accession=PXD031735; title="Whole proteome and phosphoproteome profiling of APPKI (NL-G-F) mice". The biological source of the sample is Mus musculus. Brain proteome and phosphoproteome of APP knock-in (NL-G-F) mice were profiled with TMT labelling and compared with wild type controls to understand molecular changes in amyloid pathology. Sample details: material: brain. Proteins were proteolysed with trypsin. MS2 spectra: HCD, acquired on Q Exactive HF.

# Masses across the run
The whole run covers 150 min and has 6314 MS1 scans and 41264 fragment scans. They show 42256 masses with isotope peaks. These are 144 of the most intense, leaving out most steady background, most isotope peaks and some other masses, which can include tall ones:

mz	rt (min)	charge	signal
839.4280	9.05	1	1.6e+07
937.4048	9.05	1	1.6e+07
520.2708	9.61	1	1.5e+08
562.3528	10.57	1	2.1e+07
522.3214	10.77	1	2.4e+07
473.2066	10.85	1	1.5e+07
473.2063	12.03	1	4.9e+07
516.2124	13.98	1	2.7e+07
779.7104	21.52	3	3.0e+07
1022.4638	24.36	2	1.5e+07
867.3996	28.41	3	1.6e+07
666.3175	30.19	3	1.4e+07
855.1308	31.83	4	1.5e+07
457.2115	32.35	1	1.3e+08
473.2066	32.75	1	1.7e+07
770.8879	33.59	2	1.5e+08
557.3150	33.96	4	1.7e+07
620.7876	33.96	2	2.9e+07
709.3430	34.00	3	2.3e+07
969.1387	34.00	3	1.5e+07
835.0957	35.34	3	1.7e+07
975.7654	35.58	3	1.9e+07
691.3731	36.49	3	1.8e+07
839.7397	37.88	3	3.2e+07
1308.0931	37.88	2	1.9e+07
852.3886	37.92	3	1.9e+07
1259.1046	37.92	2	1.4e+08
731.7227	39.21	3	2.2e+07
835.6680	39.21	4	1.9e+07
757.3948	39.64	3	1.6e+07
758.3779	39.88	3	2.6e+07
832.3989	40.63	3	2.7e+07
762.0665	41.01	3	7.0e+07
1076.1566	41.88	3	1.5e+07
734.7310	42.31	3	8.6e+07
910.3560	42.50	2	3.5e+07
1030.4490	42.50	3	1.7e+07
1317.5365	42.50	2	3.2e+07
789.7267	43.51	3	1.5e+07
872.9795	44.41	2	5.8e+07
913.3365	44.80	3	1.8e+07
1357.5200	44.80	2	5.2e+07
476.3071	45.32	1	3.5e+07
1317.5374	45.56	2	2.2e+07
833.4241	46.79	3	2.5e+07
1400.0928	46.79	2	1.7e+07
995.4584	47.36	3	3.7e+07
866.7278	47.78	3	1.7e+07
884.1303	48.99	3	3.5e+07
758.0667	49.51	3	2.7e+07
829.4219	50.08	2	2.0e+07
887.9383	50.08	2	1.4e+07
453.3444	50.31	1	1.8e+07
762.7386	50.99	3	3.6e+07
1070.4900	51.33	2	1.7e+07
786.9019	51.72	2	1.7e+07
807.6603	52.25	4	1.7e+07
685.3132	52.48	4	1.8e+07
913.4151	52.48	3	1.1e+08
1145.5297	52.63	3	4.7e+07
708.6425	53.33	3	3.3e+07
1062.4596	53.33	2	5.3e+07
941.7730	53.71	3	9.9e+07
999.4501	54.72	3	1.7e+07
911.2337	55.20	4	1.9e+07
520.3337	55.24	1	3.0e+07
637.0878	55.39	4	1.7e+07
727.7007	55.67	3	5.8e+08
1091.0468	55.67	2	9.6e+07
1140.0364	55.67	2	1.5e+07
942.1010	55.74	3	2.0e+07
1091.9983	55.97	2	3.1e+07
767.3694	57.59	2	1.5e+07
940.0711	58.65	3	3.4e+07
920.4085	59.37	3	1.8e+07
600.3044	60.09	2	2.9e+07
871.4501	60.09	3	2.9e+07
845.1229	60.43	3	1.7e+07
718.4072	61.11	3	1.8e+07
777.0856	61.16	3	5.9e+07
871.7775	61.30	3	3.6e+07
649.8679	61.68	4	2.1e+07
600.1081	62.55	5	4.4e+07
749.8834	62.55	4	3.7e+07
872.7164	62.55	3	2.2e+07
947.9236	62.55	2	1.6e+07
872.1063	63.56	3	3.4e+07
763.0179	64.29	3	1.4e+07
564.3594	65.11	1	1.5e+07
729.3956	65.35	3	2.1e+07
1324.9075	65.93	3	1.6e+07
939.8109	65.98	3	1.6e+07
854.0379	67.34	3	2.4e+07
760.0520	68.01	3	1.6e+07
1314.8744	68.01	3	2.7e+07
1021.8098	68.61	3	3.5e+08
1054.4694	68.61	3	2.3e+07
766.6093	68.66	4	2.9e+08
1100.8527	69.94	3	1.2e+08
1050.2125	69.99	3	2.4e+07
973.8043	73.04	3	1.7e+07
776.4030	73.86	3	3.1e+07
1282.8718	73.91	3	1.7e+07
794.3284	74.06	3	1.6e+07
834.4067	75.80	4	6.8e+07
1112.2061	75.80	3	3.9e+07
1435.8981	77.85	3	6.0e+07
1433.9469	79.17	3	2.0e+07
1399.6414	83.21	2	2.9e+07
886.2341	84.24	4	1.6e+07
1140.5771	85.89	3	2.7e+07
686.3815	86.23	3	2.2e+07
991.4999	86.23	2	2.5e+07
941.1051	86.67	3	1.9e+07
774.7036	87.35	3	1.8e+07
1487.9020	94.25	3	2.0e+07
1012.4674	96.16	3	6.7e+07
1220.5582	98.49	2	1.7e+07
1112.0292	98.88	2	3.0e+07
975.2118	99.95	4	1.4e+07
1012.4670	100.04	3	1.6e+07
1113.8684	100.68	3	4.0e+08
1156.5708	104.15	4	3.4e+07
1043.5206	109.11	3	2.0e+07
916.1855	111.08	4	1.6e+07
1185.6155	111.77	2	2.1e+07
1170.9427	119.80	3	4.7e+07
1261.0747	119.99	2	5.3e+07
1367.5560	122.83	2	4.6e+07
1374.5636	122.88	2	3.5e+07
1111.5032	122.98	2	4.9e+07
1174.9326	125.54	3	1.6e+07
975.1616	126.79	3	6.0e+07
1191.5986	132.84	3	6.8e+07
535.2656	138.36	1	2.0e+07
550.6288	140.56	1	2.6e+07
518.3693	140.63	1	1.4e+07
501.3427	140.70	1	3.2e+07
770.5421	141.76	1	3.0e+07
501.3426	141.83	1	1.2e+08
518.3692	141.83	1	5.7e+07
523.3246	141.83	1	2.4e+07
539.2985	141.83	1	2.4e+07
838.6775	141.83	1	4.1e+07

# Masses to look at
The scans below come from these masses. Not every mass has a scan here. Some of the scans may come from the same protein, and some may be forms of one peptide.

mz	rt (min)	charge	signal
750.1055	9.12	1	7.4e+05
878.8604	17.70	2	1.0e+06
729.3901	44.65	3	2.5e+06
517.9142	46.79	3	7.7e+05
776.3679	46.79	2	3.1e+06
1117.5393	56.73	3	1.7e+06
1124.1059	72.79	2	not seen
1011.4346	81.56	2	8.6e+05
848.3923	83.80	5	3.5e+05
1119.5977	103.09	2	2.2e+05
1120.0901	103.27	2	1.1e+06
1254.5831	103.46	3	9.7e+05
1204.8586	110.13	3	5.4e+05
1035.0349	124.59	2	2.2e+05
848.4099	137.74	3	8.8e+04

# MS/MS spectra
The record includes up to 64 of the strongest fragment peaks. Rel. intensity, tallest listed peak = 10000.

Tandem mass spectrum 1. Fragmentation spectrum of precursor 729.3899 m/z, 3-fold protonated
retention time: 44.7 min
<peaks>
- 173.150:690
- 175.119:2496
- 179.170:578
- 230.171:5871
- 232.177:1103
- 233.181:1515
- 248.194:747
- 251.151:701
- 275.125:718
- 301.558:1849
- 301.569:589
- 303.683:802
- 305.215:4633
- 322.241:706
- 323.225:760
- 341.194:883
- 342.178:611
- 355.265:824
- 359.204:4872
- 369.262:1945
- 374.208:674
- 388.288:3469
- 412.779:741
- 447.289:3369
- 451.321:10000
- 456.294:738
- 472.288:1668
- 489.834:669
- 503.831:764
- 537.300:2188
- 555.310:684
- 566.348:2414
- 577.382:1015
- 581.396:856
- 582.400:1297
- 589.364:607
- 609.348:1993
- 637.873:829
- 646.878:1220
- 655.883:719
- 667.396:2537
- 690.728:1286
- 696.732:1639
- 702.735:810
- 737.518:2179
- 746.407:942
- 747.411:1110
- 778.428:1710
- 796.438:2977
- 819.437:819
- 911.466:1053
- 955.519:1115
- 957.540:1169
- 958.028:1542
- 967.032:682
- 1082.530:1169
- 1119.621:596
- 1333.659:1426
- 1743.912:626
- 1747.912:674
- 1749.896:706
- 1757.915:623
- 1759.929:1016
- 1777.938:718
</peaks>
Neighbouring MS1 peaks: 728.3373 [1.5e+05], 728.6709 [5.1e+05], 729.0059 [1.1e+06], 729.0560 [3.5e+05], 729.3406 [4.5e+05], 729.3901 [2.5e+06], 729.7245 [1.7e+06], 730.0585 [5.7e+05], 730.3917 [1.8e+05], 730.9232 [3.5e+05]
Assignment: (+304.21)-K(+304.21)SS(+79.97)LGNDETDK(+304.21)
Chance of being right: 0.95
Matched peaks:
<peaks>
- 173.150:690 = none
- 175.119:2496 = none
- 179.170:578 = none
- 230.171:5871 = none
- 232.177:1103 = none
- 233.181:1515 = none
- 248.194:747 = none
- 251.151:701 = none
- 275.125:718 = none
- 301.558:1849 = none
- 301.569:589 = none
- 303.683:802 = none
- 305.215:4633 = tag ion
- 322.241:706 = none
- 323.225:760 = none
- 341.194:883 = none
- 342.178:611 = none
- 355.265:824 = none
- 359.204:4872 = none
- 369.262:1945 = b1++
- 374.208:674 = none
- 388.288:3469 = none
- 412.779:741 = b2++
- 447.289:3369 = b3-H3PO4++
- 451.321:10000 = y1
- 456.294:738 = none
- 472.288:1668 = none
- 489.834:669 = none
- 503.831:764 = b4-H3PO4++
- 537.300:2188 = none
- 555.310:684 = none
- 566.348:2414 = y2
- 577.382:1015 = none
- 581.396:856 = none
- 582.400:1297 = none
- 589.364:607 = b6-H3PO4++
- 609.348:1993 = none
- 637.873:829 = none
- 646.878:1220 = b7-H3PO4++
- 655.883:719 = none
- 667.396:2537 = y3
- 690.728:1286 = none
- 696.732:1639 = prec-H3PO4+++
- 702.735:810 = none
- 737.518:2179 = b1
- 746.407:942 = none
- 747.411:1110 = none
- 778.428:1710 = y4-H2O
- 796.438:2977 = y4
- 819.437:819 = b10-H3PO4++
- 911.466:1053 = y5
- 955.519:1115 = none
- 957.540:1169 = none
- 958.028:1542 = none
- 967.032:682 = none
- 1082.530:1169 = y7
- 1119.621:596 = none
- 1333.659:1426 = none
- 1743.912:626 = none
- 1747.912:674 = none
- 1749.896:706 = none
- 1757.915:623 = none
- 1759.929:1016 = none
- 1777.938:718 = none
</peaks>

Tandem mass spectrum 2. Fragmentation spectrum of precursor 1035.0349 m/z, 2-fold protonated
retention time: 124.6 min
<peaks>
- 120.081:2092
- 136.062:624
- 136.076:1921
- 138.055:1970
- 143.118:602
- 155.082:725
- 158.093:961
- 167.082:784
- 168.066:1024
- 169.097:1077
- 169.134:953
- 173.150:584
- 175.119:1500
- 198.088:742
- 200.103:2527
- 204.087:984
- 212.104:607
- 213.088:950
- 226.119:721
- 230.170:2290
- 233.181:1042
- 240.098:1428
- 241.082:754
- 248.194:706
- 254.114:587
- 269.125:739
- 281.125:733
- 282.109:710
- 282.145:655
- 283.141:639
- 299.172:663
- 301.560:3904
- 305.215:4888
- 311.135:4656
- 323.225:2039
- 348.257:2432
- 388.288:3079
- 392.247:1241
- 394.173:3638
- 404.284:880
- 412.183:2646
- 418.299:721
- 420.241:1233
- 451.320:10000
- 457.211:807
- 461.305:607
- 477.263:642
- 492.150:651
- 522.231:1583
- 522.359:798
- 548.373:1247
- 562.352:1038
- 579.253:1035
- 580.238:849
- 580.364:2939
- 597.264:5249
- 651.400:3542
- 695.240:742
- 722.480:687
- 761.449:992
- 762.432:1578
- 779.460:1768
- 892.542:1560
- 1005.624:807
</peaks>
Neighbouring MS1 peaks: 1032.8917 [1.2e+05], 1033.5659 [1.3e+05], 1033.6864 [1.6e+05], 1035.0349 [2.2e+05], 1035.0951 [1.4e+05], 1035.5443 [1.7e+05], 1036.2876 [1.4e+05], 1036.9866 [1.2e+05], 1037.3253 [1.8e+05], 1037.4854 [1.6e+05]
Assignment: (+42.01)-AS(+79.97)QTQGIQQLLQAEK(+304.21)
Chance of being right: 0.85
Competing matches: (+42.01)-ASQT(+79.97)QGIQQLLQAEK(+304.21), probability 0.15
Same sequence; the site is what is uncertain.
Matched peaks under the best match:
<peaks>
- 120.081:2092 = none
- 136.062:624 = none
- 136.076:1921 = none
- 138.055:1970 = none
- 143.118:602 = none
- 155.082:725 = none
- 158.093:961 = none
- 167.082:784 = none
- 168.066:1024 = none
- 169.097:1077 = none
- 169.134:953 = none
- 173.150:584 = none
- 175.119:1500 = none
- 198.088:742 = none
- 200.103:2527 = none
- 204.087:984 = none
- 212.104:607 = none
- 213.088:950 = none
- 226.119:721 = none
- 230.170:2290 = none
- 233.181:1042 = none
- 240.098:1428 = none
- 241.082:754 = none
- 248.194:706 = none
- 254.114:587 = none
- 269.125:739 = none
- 281.125:733 = none
- 282.109:710 = none
- 282.145:655 = none
- 283.141:639 = none
- 299.172:663 = internal-QGI
- 301.560:3904 = none
- 305.215:4888 = tag ion
- 311.135:4656 = b3-H3PO4
- 323.225:2039 = none
- 348.257:2432 = none
- 388.288:3079 = none
- 392.247:1241 = none
- 394.173:3638 = none
- 404.284:880 = none
- 412.183:2646 = b4-H3PO4
- 418.299:721 = none
- 420.241:1233 = none
- 451.320:10000 = y1
- 457.211:807 = none
- 461.305:607 = none
- 477.263:642 = none
- 492.150:651 = b4-H2O
- 522.231:1583 = none
- 522.359:798 = none
- 548.373:1247 = none
- 562.352:1038 = y2-H2O
- 579.253:1035 = none
- 580.238:849 = none
- 580.364:2939 = y2
- 597.264:5249 = b6-H3PO4
- 651.400:3542 = y3
- 695.240:742 = b6
- 722.480:687 = none
- 761.449:992 = y4-H2O
- 762.432:1578 = y4-NH3
- 779.460:1768 = y4
- 892.542:1560 = y5
- 1005.624:807 = y6
</peaks>

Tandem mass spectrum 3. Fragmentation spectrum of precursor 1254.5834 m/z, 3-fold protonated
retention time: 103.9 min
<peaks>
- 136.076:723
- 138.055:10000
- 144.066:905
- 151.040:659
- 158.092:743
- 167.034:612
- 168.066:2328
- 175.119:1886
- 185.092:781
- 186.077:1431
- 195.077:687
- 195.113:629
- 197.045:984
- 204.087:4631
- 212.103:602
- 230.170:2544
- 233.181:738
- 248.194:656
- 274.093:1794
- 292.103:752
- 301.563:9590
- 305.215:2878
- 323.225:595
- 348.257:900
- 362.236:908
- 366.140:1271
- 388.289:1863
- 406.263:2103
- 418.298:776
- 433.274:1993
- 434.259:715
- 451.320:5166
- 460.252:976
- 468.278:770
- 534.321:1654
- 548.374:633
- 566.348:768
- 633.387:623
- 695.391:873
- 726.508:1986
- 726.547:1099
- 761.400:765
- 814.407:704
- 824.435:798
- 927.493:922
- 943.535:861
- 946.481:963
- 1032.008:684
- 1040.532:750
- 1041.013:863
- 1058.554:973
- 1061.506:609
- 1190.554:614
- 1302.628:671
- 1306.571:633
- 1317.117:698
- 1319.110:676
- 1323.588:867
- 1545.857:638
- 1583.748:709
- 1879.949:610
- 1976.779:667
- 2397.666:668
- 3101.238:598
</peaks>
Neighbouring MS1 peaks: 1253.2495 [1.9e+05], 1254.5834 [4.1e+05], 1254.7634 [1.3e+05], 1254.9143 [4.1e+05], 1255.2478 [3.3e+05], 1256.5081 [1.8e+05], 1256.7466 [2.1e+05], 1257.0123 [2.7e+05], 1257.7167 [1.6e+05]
Assignment: (+304.21)-GATPAEDDEDK(+304.21)DIDLFGS(+79.97)DEEEEDK(+304.21)
Chance of being right: 0.99
Matched peaks:
<peaks>
- 136.076:723 = none
- 138.055:10000 = none
- 144.066:905 = none
- 151.040:659 = none
- 158.092:743 = none
- 167.034:612 = none
- 168.066:2328 = none
- 175.119:1886 = none
- 185.092:781 = none
- 186.077:1431 = none
- 195.077:687 = none
- 195.113:629 = none
- 197.045:984 = none
- 204.087:4631 = none
- 212.103:602 = none
- 230.170:2544 = none
- 233.181:738 = none
- 248.194:656 = none
- 274.093:1794 = none
- 292.103:752 = none
- 301.563:9590 = none
- 305.215:2878 = tag ion
- 323.225:595 = none
- 348.257:900 = none
- 362.236:908 = b1
- 366.140:1271 = none
- 388.289:1863 = none
- 406.263:2103 = none
- 418.298:776 = none
- 433.274:1993 = b2
- 434.259:715 = none
- 451.320:5166 = y1
- 460.252:976 = none
- 468.278:770 = none
- 534.321:1654 = b3
- 548.374:633 = none
- 566.348:768 = y2
- 633.387:623 = none
- 695.391:873 = y3
- 726.508:1986 = none
- 726.547:1099 = none
- 761.400:765 = none
- 814.407:704 = none
- 824.435:798 = y4
- 927.493:922 = none
- 943.535:861 = none
- 946.481:963 = b7
- 1032.008:684 = b14-H2O++
- 1040.532:750 = none
- 1041.013:863 = b14++
- 1058.554:973 = none
- 1061.506:609 = b8
- 1190.554:614 = b9
- 1302.628:671 = none
- 1306.571:633 = none
- 1317.117:698 = none
- 1319.110:676 = none
- 1323.588:867 = y9-H3PO4
- 1545.857:638 = none
- 1583.748:709 = y11-H3PO4
- 1879.949:610 = none
- 1976.779:667 = none
- 2397.666:668 = none
- 3101.238:598 = none
</peaks>

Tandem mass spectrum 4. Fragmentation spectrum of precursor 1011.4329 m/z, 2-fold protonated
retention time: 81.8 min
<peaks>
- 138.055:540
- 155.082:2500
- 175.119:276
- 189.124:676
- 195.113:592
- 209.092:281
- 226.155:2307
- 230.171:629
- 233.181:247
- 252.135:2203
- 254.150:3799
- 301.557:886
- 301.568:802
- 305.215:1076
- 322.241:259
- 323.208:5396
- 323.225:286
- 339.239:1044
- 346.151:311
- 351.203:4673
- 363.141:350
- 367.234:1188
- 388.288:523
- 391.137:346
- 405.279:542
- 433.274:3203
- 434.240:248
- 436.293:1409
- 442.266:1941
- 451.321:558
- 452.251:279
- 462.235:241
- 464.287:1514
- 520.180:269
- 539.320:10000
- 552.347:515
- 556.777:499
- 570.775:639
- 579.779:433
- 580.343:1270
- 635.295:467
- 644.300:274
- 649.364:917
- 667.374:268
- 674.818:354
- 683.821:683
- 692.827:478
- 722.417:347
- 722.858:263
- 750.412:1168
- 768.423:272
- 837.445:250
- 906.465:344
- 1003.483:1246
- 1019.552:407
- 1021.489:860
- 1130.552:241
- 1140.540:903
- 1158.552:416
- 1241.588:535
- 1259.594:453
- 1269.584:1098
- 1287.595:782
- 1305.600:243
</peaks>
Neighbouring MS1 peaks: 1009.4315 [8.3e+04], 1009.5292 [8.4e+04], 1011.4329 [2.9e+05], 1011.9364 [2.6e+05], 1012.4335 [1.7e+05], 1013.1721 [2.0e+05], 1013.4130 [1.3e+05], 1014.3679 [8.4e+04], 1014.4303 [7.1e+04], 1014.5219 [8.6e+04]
Assignment: (+304.21)-QFSTS(+79.97)S(+79.97)DHEPPGVLG
Chance of being right: 0.85
Competing matches: (+304.21)-QFST(+79.97)SS(+79.97)DHEPPGVLG, probability 0.10
Same sequence; the site is what is uncertain.
Matched peaks under the best match:
<peaks>
- 138.055:540 = none
- 155.082:2500 = none
- 175.119:276 = none
- 189.124:676 = y2
- 195.113:592 = none
- 209.092:281 = none
- 226.155:2307 = none
- 230.171:629 = none
- 233.181:247 = none
- 252.135:2203 = internal-PPG
- 254.150:3799 = internal-PGV
- 301.557:886 = none
- 301.568:802 = none
- 305.215:1076 = tag ion
- 322.241:259 = none
- 323.208:5396 = none
- 323.225:286 = none
- 339.239:1044 = none
- 346.151:311 = none
- 351.203:4673 = internal-PPGV
- 363.141:350 = none
- 367.234:1188 = internal-PGVL
- 388.288:523 = none
- 391.137:346 = none
- 405.279:542 = a1
- 433.274:3203 = b1
- 434.240:248 = none
- 436.293:1409 = none
- 442.266:1941 = y5
- 451.321:558 = none
- 452.251:279 = none
- 462.235:241 = none
- 464.287:1514 = internal-PPGVL
- 520.180:269 = none
- 539.320:10000 = y6
- 552.347:515 = a2
- 556.777:499 = none
- 570.775:639 = none
- 579.779:433 = none
- 580.343:1270 = b2
- 635.295:467 = none
- 644.300:274 = none
- 649.364:917 = b3-H2O
- 667.374:268 = b3
- 674.818:354 = none
- 683.821:683 = none
- 692.827:478 = none
- 722.417:347 = none
- 722.858:263 = none
- 750.412:1168 = b4-H2O
- 768.423:272 = b4
- 837.445:250 = b5-H3PO4
- 906.465:344 = none
- 1003.483:1246 = none
- 1019.552:407 = none
- 1021.489:860 = none
- 1130.552:241 = none
- 1140.540:903 = none
- 1158.552:416 = none
- 1241.588:535 = none
- 1259.594:453 = none
- 1269.584:1098 = none
- 1287.595:782 = none
- 1305.600:243 = none
</peaks>

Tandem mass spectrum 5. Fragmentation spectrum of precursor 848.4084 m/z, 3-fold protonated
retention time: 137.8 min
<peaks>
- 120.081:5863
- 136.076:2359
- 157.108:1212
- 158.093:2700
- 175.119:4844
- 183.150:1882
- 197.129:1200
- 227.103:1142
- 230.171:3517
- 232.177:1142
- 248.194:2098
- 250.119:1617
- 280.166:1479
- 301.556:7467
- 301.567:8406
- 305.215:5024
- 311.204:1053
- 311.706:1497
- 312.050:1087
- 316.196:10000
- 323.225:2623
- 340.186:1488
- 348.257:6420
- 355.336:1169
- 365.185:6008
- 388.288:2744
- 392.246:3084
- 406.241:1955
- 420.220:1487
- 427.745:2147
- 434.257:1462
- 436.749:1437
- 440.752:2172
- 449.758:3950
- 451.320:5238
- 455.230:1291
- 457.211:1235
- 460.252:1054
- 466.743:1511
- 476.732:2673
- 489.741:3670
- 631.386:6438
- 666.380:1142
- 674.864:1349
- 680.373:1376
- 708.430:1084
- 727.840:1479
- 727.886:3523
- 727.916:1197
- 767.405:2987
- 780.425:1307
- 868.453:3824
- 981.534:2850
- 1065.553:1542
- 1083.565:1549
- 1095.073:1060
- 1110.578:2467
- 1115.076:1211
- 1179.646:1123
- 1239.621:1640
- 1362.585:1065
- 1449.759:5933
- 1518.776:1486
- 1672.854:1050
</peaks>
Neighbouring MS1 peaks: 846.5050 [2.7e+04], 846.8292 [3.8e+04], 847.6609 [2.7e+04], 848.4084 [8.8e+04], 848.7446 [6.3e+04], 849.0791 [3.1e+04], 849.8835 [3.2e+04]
Assignment: (+304.21)-SRT(+79.97)PTS(+79.97)PLEELTSLFTSGR
Chance of being right: 0.70
Competing matches: (+304.21)-SRT(+79.97)PT(+79.97)SPLEELTSLFTSGR, probability 0.25
Same sequence; the site is what is uncertain.
Matched peaks under the best match:
<peaks>
- 120.081:5863 = imm F
- 136.076:2359 = none
- 157.108:1212 = y1-H2O
- 158.093:2700 = y1-NH3
- 175.119:4844 = y1
- 183.150:1882 = none
- 197.129:1200 = none
- 227.103:1142 = none
- 230.171:3517 = none
- 232.177:1142 = none
- 248.194:2098 = none
- 250.119:1617 = none
- 280.166:1479 = none
- 301.556:7467 = none
- 301.567:8406 = none
- 305.215:5024 = tag ion
- 311.204:1053 = none
- 311.706:1497 = none
- 312.050:1087 = none
- 316.196:10000 = b3-H3PO4++
- 323.225:2623 = none
- 340.186:1488 = internal-PLE
- 348.257:6420 = none
- 355.336:1169 = none
- 365.185:6008 = b3++
- 388.288:2744 = none
- 392.246:3084 = b1
- 406.241:1955 = none
- 420.220:1487 = y4
- 427.745:2147 = none
- 434.257:1462 = none
- 436.749:1437 = none
- 440.752:2172 = none
- 449.758:3950 = none
- 451.320:5238 = none
- 455.230:1291 = b5-H2O++
- 457.211:1235 = none
- 460.252:1054 = none
- 466.743:1511 = none
- 476.732:2673 = none
- 489.741:3670 = none
- 631.386:6438 = b3-H3PO4
- 666.380:1142 = none
- 674.864:1349 = none
- 680.373:1376 = y6
- 708.430:1084 = none
- 727.840:1479 = none
- 727.886:3523 = none
- 727.916:1197 = none
- 767.405:2987 = y7
- 780.425:1307 = none
- 868.453:3824 = y8
- 981.534:2850 = y9
- 1065.553:1542 = none
- 1083.565:1549 = none
- 1095.073:1060 = none
- 1110.578:2467 = y10
- 1115.076:1211 = none
- 1179.646:1123 = none
- 1239.621:1640 = y11
- 1362.585:1065 = none
- 1449.759:5933 = y13
- 1518.776:1486 = y14-H3PO4
- 1672.854:1050 = none
</peaks>

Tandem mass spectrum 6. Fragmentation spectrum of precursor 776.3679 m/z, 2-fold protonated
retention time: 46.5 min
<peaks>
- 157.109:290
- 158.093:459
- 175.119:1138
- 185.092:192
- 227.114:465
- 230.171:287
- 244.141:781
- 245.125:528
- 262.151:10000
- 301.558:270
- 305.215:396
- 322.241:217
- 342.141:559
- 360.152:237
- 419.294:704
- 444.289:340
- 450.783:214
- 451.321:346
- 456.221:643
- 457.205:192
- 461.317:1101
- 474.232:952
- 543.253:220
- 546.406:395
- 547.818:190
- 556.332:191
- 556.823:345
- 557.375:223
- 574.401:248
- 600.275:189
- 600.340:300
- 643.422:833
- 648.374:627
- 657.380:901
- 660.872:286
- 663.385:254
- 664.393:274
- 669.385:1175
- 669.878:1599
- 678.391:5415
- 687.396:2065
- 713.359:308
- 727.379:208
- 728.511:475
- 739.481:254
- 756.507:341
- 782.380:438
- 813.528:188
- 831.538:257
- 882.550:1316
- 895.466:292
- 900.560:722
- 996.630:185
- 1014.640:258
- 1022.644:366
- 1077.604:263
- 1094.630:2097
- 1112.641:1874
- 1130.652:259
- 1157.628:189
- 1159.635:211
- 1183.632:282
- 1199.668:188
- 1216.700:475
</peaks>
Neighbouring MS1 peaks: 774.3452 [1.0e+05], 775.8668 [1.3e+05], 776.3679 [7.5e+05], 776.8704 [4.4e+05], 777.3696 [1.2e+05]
Assignment: (+304.21)-RLS(+79.97)LGS(+79.97)PDSR
Chance of being right: 0.95
Matched peaks:
<peaks>
- 157.109:290 = y1-H2O
- 158.093:459 = y1-NH3
- 175.119:1138 = y1
- 185.092:192 = none
- 227.114:465 = none
- 230.171:287 = none
- 244.141:781 = y2-H2O
- 245.125:528 = y2-NH3
- 262.151:10000 = y2
- 301.558:270 = none
- 305.215:396 = tag ion
- 322.241:217 = none
- 342.141:559 = none
- 360.152:237 = y3-NH3
- 419.294:704 = none
- 444.289:340 = none
- 450.783:214 = none
- 451.321:346 = none
- 456.221:643 = y4-H2O
- 457.205:192 = y4-NH3
- 461.317:1101 = b1
- 474.232:952 = y4
- 543.253:220 = y5-H3PO4
- 546.406:395 = a2
- 547.818:190 = none
- 556.332:191 = none
- 556.823:345 = none
- 557.375:223 = b2-NH3
- 574.401:248 = b2
- 600.275:189 = y6-H3PO4
- 600.340:300 = none
- 643.422:833 = b3-H3PO4
- 648.374:627 = none
- 657.380:901 = none
- 660.872:286 = none
- 663.385:254 = none
- 664.393:274 = none
- 669.385:1175 = none
- 669.878:1599 = none
- 678.391:5415 = none
- 687.396:2065 = none
- 713.359:308 = y7-H3PO4
- 727.379:208 = prec-H3PO4++
- 728.511:475 = none
- 739.481:254 = none
- 756.507:341 = b4-H3PO4
- 782.380:438 = none
- 813.528:188 = b5-H3PO4
- 831.538:257 = none
- 882.550:1316 = none
- 895.466:292 = none
- 900.560:722 = none
- 996.630:185 = none
- 1014.640:258 = none
- 1022.644:366 = none
- 1077.604:263 = none
- 1094.630:2097 = none
- 1112.641:1874 = none
- 1130.652:259 = none
- 1157.628:189 = none
- 1159.635:211 = none
- 1183.632:282 = none
- 1199.668:188 = none
- 1216.700:475 = none
</peaks>

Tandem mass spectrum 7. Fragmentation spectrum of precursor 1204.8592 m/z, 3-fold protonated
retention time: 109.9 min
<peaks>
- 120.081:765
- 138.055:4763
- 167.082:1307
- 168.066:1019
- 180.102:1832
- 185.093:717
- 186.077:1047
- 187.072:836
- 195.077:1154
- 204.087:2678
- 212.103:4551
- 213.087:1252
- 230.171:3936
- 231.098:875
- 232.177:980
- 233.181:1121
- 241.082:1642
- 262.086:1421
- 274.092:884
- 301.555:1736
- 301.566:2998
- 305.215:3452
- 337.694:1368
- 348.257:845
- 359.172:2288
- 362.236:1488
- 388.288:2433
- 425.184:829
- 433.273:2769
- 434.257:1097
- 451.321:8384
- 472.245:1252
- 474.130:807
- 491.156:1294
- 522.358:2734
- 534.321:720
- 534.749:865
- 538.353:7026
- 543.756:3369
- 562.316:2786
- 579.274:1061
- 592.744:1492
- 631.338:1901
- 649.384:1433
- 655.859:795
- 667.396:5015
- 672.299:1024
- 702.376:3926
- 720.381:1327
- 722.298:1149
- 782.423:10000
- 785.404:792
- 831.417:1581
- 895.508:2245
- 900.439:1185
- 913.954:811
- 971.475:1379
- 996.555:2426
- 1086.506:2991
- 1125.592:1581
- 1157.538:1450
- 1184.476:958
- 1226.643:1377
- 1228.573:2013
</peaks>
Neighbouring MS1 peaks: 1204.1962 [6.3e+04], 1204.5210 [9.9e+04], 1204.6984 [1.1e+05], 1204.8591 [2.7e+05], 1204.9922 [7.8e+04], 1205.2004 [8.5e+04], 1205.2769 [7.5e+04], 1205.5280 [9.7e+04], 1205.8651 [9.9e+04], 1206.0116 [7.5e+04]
Assignment: (+304.21)-GAES(+79.97)AES(+79.97)ADAAIM(+15.99)NNDPNFTETIDESK(+304.21) with an M+1 precursor
Chance of being right: 0.99
Matched peaks:
<peaks>
- 120.081:765 = imm F
- 138.055:4763 = none
- 167.082:1307 = none
- 168.066:1019 = none
- 180.102:1832 = none
- 185.093:717 = internal-DP-CO
- 186.077:1047 = none
- 187.072:836 = internal-AD
- 195.077:1154 = none
- 204.087:2678 = none
- 212.103:4551 = internal-PN
- 213.087:1252 = internal-DP
- 230.171:3936 = none
- 231.098:875 = internal-TE
- 232.177:980 = none
- 233.181:1121 = none
- 241.082:1642 = none
- 262.086:1421 = internal-M(+15.99)N
- 274.092:884 = none
- 301.555:1736 = none
- 301.566:2998 = none
- 305.215:3452 = tag ion
- 337.694:1368 = none
- 348.257:845 = none
- 359.172:2288 = internal-PNF
- 362.236:1488 = b1
- 388.288:2433 = none
- 425.184:829 = none
- 433.273:2769 = b2
- 434.257:1097 = none
- 451.321:8384 = y1
- 472.245:1252 = none
- 474.130:807 = none
- 491.156:1294 = internal-M(+15.99)NND
- 522.358:2734 = none
- 534.321:720 = a3
- 534.749:865 = none
- 538.353:7026 = y2
- 543.756:3369 = none
- 562.316:2786 = b3
- 579.274:1061 = none
- 592.744:1492 = none
- 631.338:1901 = b4-H3PO4
- 649.384:1433 = y3-H2O
- 655.859:795 = none
- 667.396:5015 = y3
- 672.299:1024 = none
- 702.376:3926 = b5-H3PO4
- 720.381:1327 = none
- 722.298:1149 = none
- 782.423:10000 = y4
- 785.404:792 = none
- 831.417:1581 = b6-H3PO4
- 895.508:2245 = y5
- 900.439:1185 = none
- 913.954:811 = none
- 971.475:1379 = none
- 996.555:2426 = y6
- 1086.506:2991 = none
- 1125.592:1581 = y7
- 1157.538:1450 = none
- 1184.476:958 = b9-H3PO4
- 1226.643:1377 = y8
- 1228.573:2013 = none
</peaks>

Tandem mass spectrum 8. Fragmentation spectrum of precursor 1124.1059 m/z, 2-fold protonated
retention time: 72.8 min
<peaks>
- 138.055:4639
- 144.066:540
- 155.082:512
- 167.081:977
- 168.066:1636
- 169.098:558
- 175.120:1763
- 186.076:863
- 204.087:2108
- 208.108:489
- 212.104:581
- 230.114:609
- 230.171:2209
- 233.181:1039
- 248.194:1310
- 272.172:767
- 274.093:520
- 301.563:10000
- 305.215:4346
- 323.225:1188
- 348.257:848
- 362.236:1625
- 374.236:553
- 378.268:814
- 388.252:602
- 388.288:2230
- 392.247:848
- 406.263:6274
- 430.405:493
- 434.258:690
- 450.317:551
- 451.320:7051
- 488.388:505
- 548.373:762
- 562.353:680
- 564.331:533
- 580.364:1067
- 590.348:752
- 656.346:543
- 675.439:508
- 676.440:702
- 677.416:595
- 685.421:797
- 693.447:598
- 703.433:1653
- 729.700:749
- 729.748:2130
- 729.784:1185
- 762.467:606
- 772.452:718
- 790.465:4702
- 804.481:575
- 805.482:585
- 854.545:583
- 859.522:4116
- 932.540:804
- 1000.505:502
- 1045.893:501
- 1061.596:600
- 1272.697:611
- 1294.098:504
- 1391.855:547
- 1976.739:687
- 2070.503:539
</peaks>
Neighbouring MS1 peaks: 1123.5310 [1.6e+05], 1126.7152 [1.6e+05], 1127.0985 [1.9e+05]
Assignment: (+304.21)-TPSLTQQTQPS(+79.97)LEK(+304.21) with an M+1 precursor
Chance of being right: 0.95
Matched peaks:
<peaks>
- 138.055:4639 = none
- 144.066:540 = none
- 155.082:512 = none
- 167.081:977 = none
- 168.066:1636 = none
- 169.098:558 = none
- 175.120:1763 = none
- 186.076:863 = none
- 204.087:2108 = none
- 208.108:489 = none
- 212.104:581 = none
- 230.114:609 = none
- 230.171:2209 = none
- 233.181:1039 = none
- 248.194:1310 = none
- 272.172:767 = none
- 274.093:520 = none
- 301.563:10000 = none
- 305.215:4346 = tag ion
- 323.225:1188 = none
- 348.257:848 = none
- 362.236:1625 = none
- 374.236:553 = none
- 378.268:814 = a1
- 388.252:602 = none
- 388.288:2230 = none
- 392.247:848 = none
- 406.263:6274 = b1
- 430.405:493 = none
- 434.258:690 = none
- 450.317:551 = none
- 451.320:7051 = y1
- 488.388:505 = none
- 548.373:762 = none
- 562.353:680 = a3
- 564.331:533 = none
- 580.364:1067 = y2
- 590.348:752 = b3
- 656.346:543 = none
- 675.439:508 = y3-H2O
- 676.440:702 = y3-H2O M+1
- 677.416:595 = none
- 685.421:797 = b4-H2O
- 693.447:598 = y3
- 703.433:1653 = b4
- 729.700:749 = none
- 729.748:2130 = none
- 729.784:1185 = none
- 762.467:606 = y4-H3PO4
- 772.452:718 = none
- 790.465:4702 = none
- 804.481:575 = b5
- 805.482:585 = b5 M+1
- 854.545:583 = none
- 859.522:4116 = y5-H3PO4
- 932.540:804 = b6
- 1000.505:502 = none
- 1045.893:501 = none
- 1061.596:600 = none
- 1272.697:611 = none
- 1294.098:504 = none
- 1391.855:547 = none
- 1976.739:687 = none
- 2070.503:539 = none
</peaks>

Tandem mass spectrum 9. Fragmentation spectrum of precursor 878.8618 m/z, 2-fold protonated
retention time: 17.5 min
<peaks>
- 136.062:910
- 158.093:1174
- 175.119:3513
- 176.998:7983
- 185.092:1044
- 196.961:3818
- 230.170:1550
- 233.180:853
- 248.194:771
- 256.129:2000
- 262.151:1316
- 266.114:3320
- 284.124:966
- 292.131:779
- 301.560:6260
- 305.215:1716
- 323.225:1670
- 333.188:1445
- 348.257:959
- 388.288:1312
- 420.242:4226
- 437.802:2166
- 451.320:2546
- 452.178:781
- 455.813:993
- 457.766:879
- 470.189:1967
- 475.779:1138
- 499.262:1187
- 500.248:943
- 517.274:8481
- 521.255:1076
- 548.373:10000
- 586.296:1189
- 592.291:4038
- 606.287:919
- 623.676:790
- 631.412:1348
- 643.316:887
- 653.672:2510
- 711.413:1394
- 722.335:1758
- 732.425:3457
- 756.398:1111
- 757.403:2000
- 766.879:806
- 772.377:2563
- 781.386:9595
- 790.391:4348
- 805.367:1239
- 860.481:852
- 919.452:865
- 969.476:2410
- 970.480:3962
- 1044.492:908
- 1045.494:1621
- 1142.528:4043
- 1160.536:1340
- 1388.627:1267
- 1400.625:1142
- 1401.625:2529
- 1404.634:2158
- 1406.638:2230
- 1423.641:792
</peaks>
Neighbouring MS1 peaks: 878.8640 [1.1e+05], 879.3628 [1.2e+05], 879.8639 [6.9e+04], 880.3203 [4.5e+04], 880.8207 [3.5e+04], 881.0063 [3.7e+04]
Assignment: (+304.21)-DGDS(+79.97)GSLGS(+79.97)PSASR
Chance of being right: 0.65
Competing matches: (+304.21)-DGDSGS(+79.97)LGS(+79.97)PSASR, probability 0.35
Same sequence; the site is what is uncertain.
Matched peaks under the best match:
<peaks>
- 136.062:910 = none
- 158.093:1174 = y1-NH3
- 175.119:3513 = y1
- 176.998:7983 = none
- 185.092:1044 = none
- 196.961:3818 = none
- 230.170:1550 = none
- 233.180:853 = none
- 248.194:771 = none
- 256.129:2000 = internal-PSA
- 262.151:1316 = y2
- 266.114:3320 = none
- 284.124:966 = none
- 292.131:779 = none
- 301.560:6260 = none
- 305.215:1716 = tag ion
- 323.225:1670 = none
- 333.188:1445 = y3
- 348.257:959 = none
- 388.288:1312 = none
- 420.242:4226 = b1
- 437.802:2166 = none
- 451.320:2546 = none
- 452.178:781 = none
- 455.813:993 = none
- 457.766:879 = none
- 470.189:1967 = none
- 475.779:1138 = none
- 499.262:1187 = y5-H2O
- 500.248:943 = y5-NH3
- 517.274:8481 = y5
- 521.255:1076 = none
- 548.373:10000 = none
- 586.296:1189 = y6-H3PO4
- 592.291:4038 = b3
- 606.287:919 = none
- 623.676:790 = none
- 631.412:1348 = none
- 643.316:887 = y7-H3PO4
- 653.672:2510 = none
- 711.413:1394 = none
- 722.335:1758 = none
- 732.425:3457 = none
- 756.398:1111 = y8-H3PO4
- 757.403:2000 = none
- 766.879:806 = none
- 772.377:2563 = none
- 781.386:9595 = none
- 790.391:4348 = none
- 805.367:1239 = b6-H3PO4
- 860.481:852 = none
- 919.452:865 = none
- 969.476:2410 = none
- 970.480:3962 = none
- 1044.492:908 = none
- 1045.494:1621 = none
- 1142.528:4043 = none
- 1160.536:1340 = none
- 1388.627:1267 = none
- 1400.625:1142 = none
- 1401.625:2529 = none
- 1404.634:2158 = none
- 1406.638:2230 = none
- 1423.641:792 = none
</peaks>

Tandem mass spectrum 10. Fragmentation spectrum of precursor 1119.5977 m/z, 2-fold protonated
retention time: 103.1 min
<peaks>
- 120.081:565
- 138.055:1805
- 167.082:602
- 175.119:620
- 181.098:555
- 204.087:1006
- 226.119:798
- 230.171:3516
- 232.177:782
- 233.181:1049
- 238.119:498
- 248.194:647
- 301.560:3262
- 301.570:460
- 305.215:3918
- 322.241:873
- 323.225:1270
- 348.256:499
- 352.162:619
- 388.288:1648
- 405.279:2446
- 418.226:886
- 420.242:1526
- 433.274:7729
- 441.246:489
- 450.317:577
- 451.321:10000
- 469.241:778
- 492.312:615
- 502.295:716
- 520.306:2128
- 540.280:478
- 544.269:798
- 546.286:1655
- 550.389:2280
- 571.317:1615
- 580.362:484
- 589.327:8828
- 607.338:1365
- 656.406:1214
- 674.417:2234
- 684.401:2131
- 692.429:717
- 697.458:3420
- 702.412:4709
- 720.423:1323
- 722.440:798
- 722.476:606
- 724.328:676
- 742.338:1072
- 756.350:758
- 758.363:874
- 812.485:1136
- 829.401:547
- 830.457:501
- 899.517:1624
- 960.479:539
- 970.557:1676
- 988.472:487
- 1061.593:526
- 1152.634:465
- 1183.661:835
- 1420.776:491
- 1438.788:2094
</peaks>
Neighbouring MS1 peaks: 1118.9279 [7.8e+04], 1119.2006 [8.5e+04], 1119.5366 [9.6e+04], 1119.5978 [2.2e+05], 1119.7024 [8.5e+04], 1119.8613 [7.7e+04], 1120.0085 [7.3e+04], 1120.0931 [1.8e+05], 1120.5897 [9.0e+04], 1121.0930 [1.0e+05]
Assignment: (+304.21)-QSSLPGT(+79.97)GGVASDFVK(+304.21)
Chance of being right: 0.70
Competing matches: (+304.21)-QSS(+79.97)LPGTGGVASDFVK(+304.21), probability 0.20
Same sequence; the site is what is uncertain.
Matched peaks under the best match:
<peaks>
- 120.081:565 = imm F
- 138.055:1805 = none
- 167.082:602 = none
- 175.119:620 = none
- 181.098:555 = none
- 204.087:1006 = none
- 226.119:798 = none
- 230.171:3516 = none
- 232.177:782 = none
- 233.181:1049 = none
- 238.119:498 = none
- 248.194:647 = none
- 301.560:3262 = none
- 301.570:460 = none
- 305.215:3918 = tag ion
- 322.241:873 = none
- 323.225:1270 = none
- 348.256:499 = none
- 352.162:619 = none
- 388.288:1648 = none
- 405.279:2446 = a1
- 418.226:886 = none
- 420.242:1526 = none
- 433.274:7729 = b1
- 441.246:489 = none
- 450.317:577 = none
- 451.321:10000 = y1
- 469.241:778 = none
- 492.312:615 = a2
- 502.295:716 = b2-H2O
- 520.306:2128 = b2
- 540.280:478 = none
- 544.269:798 = none
- 546.286:1655 = none
- 550.389:2280 = y2
- 571.317:1615 = none
- 580.362:484 = none
- 589.327:8828 = b3-H2O
- 607.338:1365 = b3
- 656.406:1214 = none
- 674.417:2234 = none
- 684.401:2131 = none
- 692.429:717 = a4
- 697.458:3420 = y3
- 702.412:4709 = b4-H2O
- 720.423:1323 = b4
- 722.440:798 = none
- 722.476:606 = none
- 724.328:676 = none
- 742.338:1072 = none
- 756.350:758 = none
- 758.363:874 = none
- 812.485:1136 = y4
- 829.401:547 = none
- 830.457:501 = none
- 899.517:1624 = y5
- 960.479:539 = none
- 970.557:1676 = y6
- 988.472:487 = none
- 1061.593:526 = none
- 1152.634:465 = none
- 1183.661:835 = y9
- 1420.776:491 = y12-H3PO4
- 1438.788:2094 = none
</peaks>

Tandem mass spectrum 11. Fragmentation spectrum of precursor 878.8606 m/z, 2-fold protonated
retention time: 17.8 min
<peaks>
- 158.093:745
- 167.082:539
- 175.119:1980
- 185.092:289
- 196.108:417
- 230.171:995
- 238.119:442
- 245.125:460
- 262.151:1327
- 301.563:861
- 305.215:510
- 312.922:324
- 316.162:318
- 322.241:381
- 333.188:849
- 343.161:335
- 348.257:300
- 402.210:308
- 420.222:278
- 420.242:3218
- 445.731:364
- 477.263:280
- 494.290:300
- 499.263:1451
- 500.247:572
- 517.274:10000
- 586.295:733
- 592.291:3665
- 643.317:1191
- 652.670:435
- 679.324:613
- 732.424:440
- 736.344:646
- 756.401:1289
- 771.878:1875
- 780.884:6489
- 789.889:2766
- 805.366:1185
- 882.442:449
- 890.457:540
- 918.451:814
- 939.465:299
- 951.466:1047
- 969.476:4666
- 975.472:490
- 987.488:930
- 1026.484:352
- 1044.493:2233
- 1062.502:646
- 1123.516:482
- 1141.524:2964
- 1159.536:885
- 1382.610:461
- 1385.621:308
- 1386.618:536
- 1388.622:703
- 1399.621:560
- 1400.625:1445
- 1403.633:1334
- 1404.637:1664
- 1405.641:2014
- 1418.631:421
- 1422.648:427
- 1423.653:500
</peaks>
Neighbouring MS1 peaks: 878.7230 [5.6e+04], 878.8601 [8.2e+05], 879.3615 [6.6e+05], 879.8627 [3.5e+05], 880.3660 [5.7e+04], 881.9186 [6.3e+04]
Assignment: (+304.21)-DGDSGS(+79.97)LGS(+79.97)PSASR
Chance of being right: 0.98
Matched peaks:
<peaks>
- 158.093:745 = y1-NH3
- 167.082:539 = internal-PS-H2O
- 175.119:1980 = y1
- 185.092:289 = internal-PS
- 196.108:417 = none
- 230.171:995 = none
- 238.119:442 = none
- 245.125:460 = y2-NH3
- 262.151:1327 = y2
- 301.563:861 = none
- 305.215:510 = tag ion
- 312.922:324 = none
- 316.162:318 = y3-NH3
- 322.241:381 = none
- 333.188:849 = y3
- 343.161:335 = internal-PSAS
- 348.257:300 = none
- 402.210:308 = y4-H2O
- 420.222:278 = y4
- 420.242:3218 = b1
- 445.731:364 = none
- 477.263:280 = b2
- 494.290:300 = none
- 499.263:1451 = y5-H2O
- 500.247:572 = y5-NH3
- 517.274:10000 = y5
- 586.295:733 = y6-H3PO4
- 592.291:3665 = b3
- 643.317:1191 = y7-H3PO4
- 652.670:435 = none
- 679.324:613 = b4
- 732.424:440 = none
- 736.344:646 = b5
- 756.401:1289 = y8-H3PO4
- 771.878:1875 = none
- 780.884:6489 = none
- 789.889:2766 = none
- 805.366:1185 = b6-H3PO4
- 882.442:449 = none
- 890.457:540 = none
- 918.451:814 = b7-H3PO4
- 939.465:299 = none
- 951.466:1047 = none
- 969.476:4666 = none
- 975.472:490 = b8-H3PO4
- 987.488:930 = none
- 1026.484:352 = none
- 1044.493:2233 = none
- 1062.502:646 = none
- 1123.516:482 = none
- 1141.524:2964 = none
- 1159.536:885 = none
- 1382.610:461 = none
- 1385.621:308 = none
- 1386.618:536 = none
- 1388.622:703 = none
- 1399.621:560 = none
- 1400.625:1445 = none
- 1403.633:1334 = none
- 1404.637:1664 = none
- 1405.641:2014 = none
- 1418.631:421 = none
- 1422.648:427 = none
- 1423.653:500 = none
</peaks>

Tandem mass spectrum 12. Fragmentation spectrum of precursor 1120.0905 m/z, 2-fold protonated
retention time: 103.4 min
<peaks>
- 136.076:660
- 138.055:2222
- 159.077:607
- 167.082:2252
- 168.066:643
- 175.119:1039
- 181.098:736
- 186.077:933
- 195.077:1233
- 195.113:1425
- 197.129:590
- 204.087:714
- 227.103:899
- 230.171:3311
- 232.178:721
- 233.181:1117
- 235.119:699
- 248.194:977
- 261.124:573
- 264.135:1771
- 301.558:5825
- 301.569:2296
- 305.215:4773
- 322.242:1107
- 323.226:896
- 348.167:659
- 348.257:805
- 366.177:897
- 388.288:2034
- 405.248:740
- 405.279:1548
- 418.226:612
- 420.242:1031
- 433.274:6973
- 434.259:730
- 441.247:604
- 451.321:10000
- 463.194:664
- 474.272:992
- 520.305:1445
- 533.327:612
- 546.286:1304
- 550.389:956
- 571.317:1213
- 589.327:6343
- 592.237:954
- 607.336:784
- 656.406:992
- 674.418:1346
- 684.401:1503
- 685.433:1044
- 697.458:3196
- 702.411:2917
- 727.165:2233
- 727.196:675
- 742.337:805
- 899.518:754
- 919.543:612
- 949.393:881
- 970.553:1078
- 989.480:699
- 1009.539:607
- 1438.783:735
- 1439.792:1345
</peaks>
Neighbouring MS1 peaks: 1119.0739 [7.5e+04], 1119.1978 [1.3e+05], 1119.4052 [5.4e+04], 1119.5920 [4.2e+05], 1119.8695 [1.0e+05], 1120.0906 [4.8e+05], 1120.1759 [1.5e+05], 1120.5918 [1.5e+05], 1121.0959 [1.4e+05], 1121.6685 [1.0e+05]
Assignment: (+304.21)-QSS(+79.97)LPGTGGVASDFVK(+304.21) with an M+1 precursor
Chance of being right: 0.90
Competing matches: (+304.21)-QSSLPGT(+79.97)GGVASDFVK(+304.21) with an M+1 precursor, probability 0.05
Same sequence; the site is what is uncertain.
Matched peaks under the best match:
<peaks>
- 136.076:660 = none
- 138.055:2222 = none
- 159.077:607 = none
- 167.082:2252 = none
- 168.066:643 = none
- 175.119:1039 = none
- 181.098:736 = none
- 186.077:933 = none
- 195.077:1233 = none
- 195.113:1425 = none
- 197.129:590 = none
- 204.087:714 = none
- 227.103:899 = none
- 230.171:3311 = none
- 232.178:721 = none
- 233.181:1117 = none
- 235.119:699 = none
- 248.194:977 = none
- 261.124:573 = none
- 264.135:1771 = none
- 301.558:5825 = none
- 301.569:2296 = none
- 305.215:4773 = tag ion
- 322.242:1107 = none
- 323.226:896 = none
- 348.167:659 = none
- 348.257:805 = none
- 366.177:897 = none
- 388.288:2034 = none
- 405.248:740 = none
- 405.279:1548 = a1
- 418.226:612 = none
- 420.242:1031 = none
- 433.274:6973 = b1
- 434.259:730 = none
- 441.247:604 = none
- 451.321:10000 = y1
- 463.194:664 = none
- 474.272:992 = none
- 520.305:1445 = b2
- 533.327:612 = none
- 546.286:1304 = none
- 550.389:956 = y2
- 571.317:1213 = none
- 589.327:6343 = b3-H3PO4
- 592.237:954 = none
- 607.336:784 = none
- 656.406:992 = none
- 674.418:1346 = none
- 684.401:1503 = none
- 685.433:1044 = none
- 697.458:3196 = y3
- 702.411:2917 = b4-H3PO4
- 727.165:2233 = none
- 727.196:675 = none
- 742.337:805 = none
- 899.518:754 = y5
- 919.543:612 = none
- 949.393:881 = none
- 970.553:1078 = y6
- 989.480:699 = none
- 1009.539:607 = none
- 1438.783:735 = y12
- 1439.792:1345 = y12 M+1
</peaks>

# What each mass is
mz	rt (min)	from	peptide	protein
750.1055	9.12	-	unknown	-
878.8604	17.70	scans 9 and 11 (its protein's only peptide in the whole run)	(+304.21)-DGDSGS(+79.97)LGS(+79.97)PSASR	Smpd3 (rests on one peptide)
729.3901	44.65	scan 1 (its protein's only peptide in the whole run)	(+304.21)-K(+304.21)SS(+79.97)LGNDETDK(+304.21)	Cobl (rests on one peptide)
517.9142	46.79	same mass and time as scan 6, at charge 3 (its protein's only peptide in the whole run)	(+304.21)-RLS(+79.97)LGS(+79.97)PDSR	Gpr162 (rests on one peptide)
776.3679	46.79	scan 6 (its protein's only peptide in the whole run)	(+304.21)-RLS(+79.97)LGS(+79.97)PDSR	Gpr162 (rests on one peptide)
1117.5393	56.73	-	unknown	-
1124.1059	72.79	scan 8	(+304.21)-TPSLTQQTQPS(+79.97)LEK(+304.21) with an M+1 precursor	Wnk2
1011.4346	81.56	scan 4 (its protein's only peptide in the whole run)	(+304.21)-QFSTS(+79.97)S(+79.97)DHEPPGVLG (site uncertain)	Tbc1d9b (rests on one peptide)
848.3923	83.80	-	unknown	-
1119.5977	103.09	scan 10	(+304.21)-QSSLPGT(+79.97)GGVASDFVK(+304.21) (site uncertain)	Wnk2
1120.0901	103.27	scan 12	(+304.21)-QSS(+79.97)LPGTGGVASDFVK(+304.21) with an M+1 precursor (site uncertain)	Wnk2
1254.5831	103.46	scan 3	(+304.21)-GATPAEDDEDK(+304.21)DIDLFGS(+79.97)DEEEEDK(+304.21)	Eef1d
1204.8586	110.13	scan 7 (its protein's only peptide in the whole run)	(+304.21)-GAES(+79.97)AES(+79.97)ADAAIM(+15.99)NNDPNFTETIDESK(+304.21) with an M+1 precursor	Cntnap2 (rests on one peptide)
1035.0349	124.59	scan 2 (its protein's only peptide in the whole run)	(+42.01)-AS(+79.97)QTQGIQQLLQAEK(+304.21) (site uncertain)	Atp6v1g2 (rests on one peptide)
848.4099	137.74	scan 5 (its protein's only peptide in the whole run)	(+304.21)-SRT(+79.97)PTS(+79.97)PLEELTSLFTSGR (site uncertain)	Nyap2 (rests on one peptide)

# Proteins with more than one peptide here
- Scans 8, 10 and 12: 2 peptides of Serine/threonine-protein kinase WNK2 (Wnk2, Q3UH66). These scans cover residues 1556-1569 and 1768-1783 of its 2149 residues.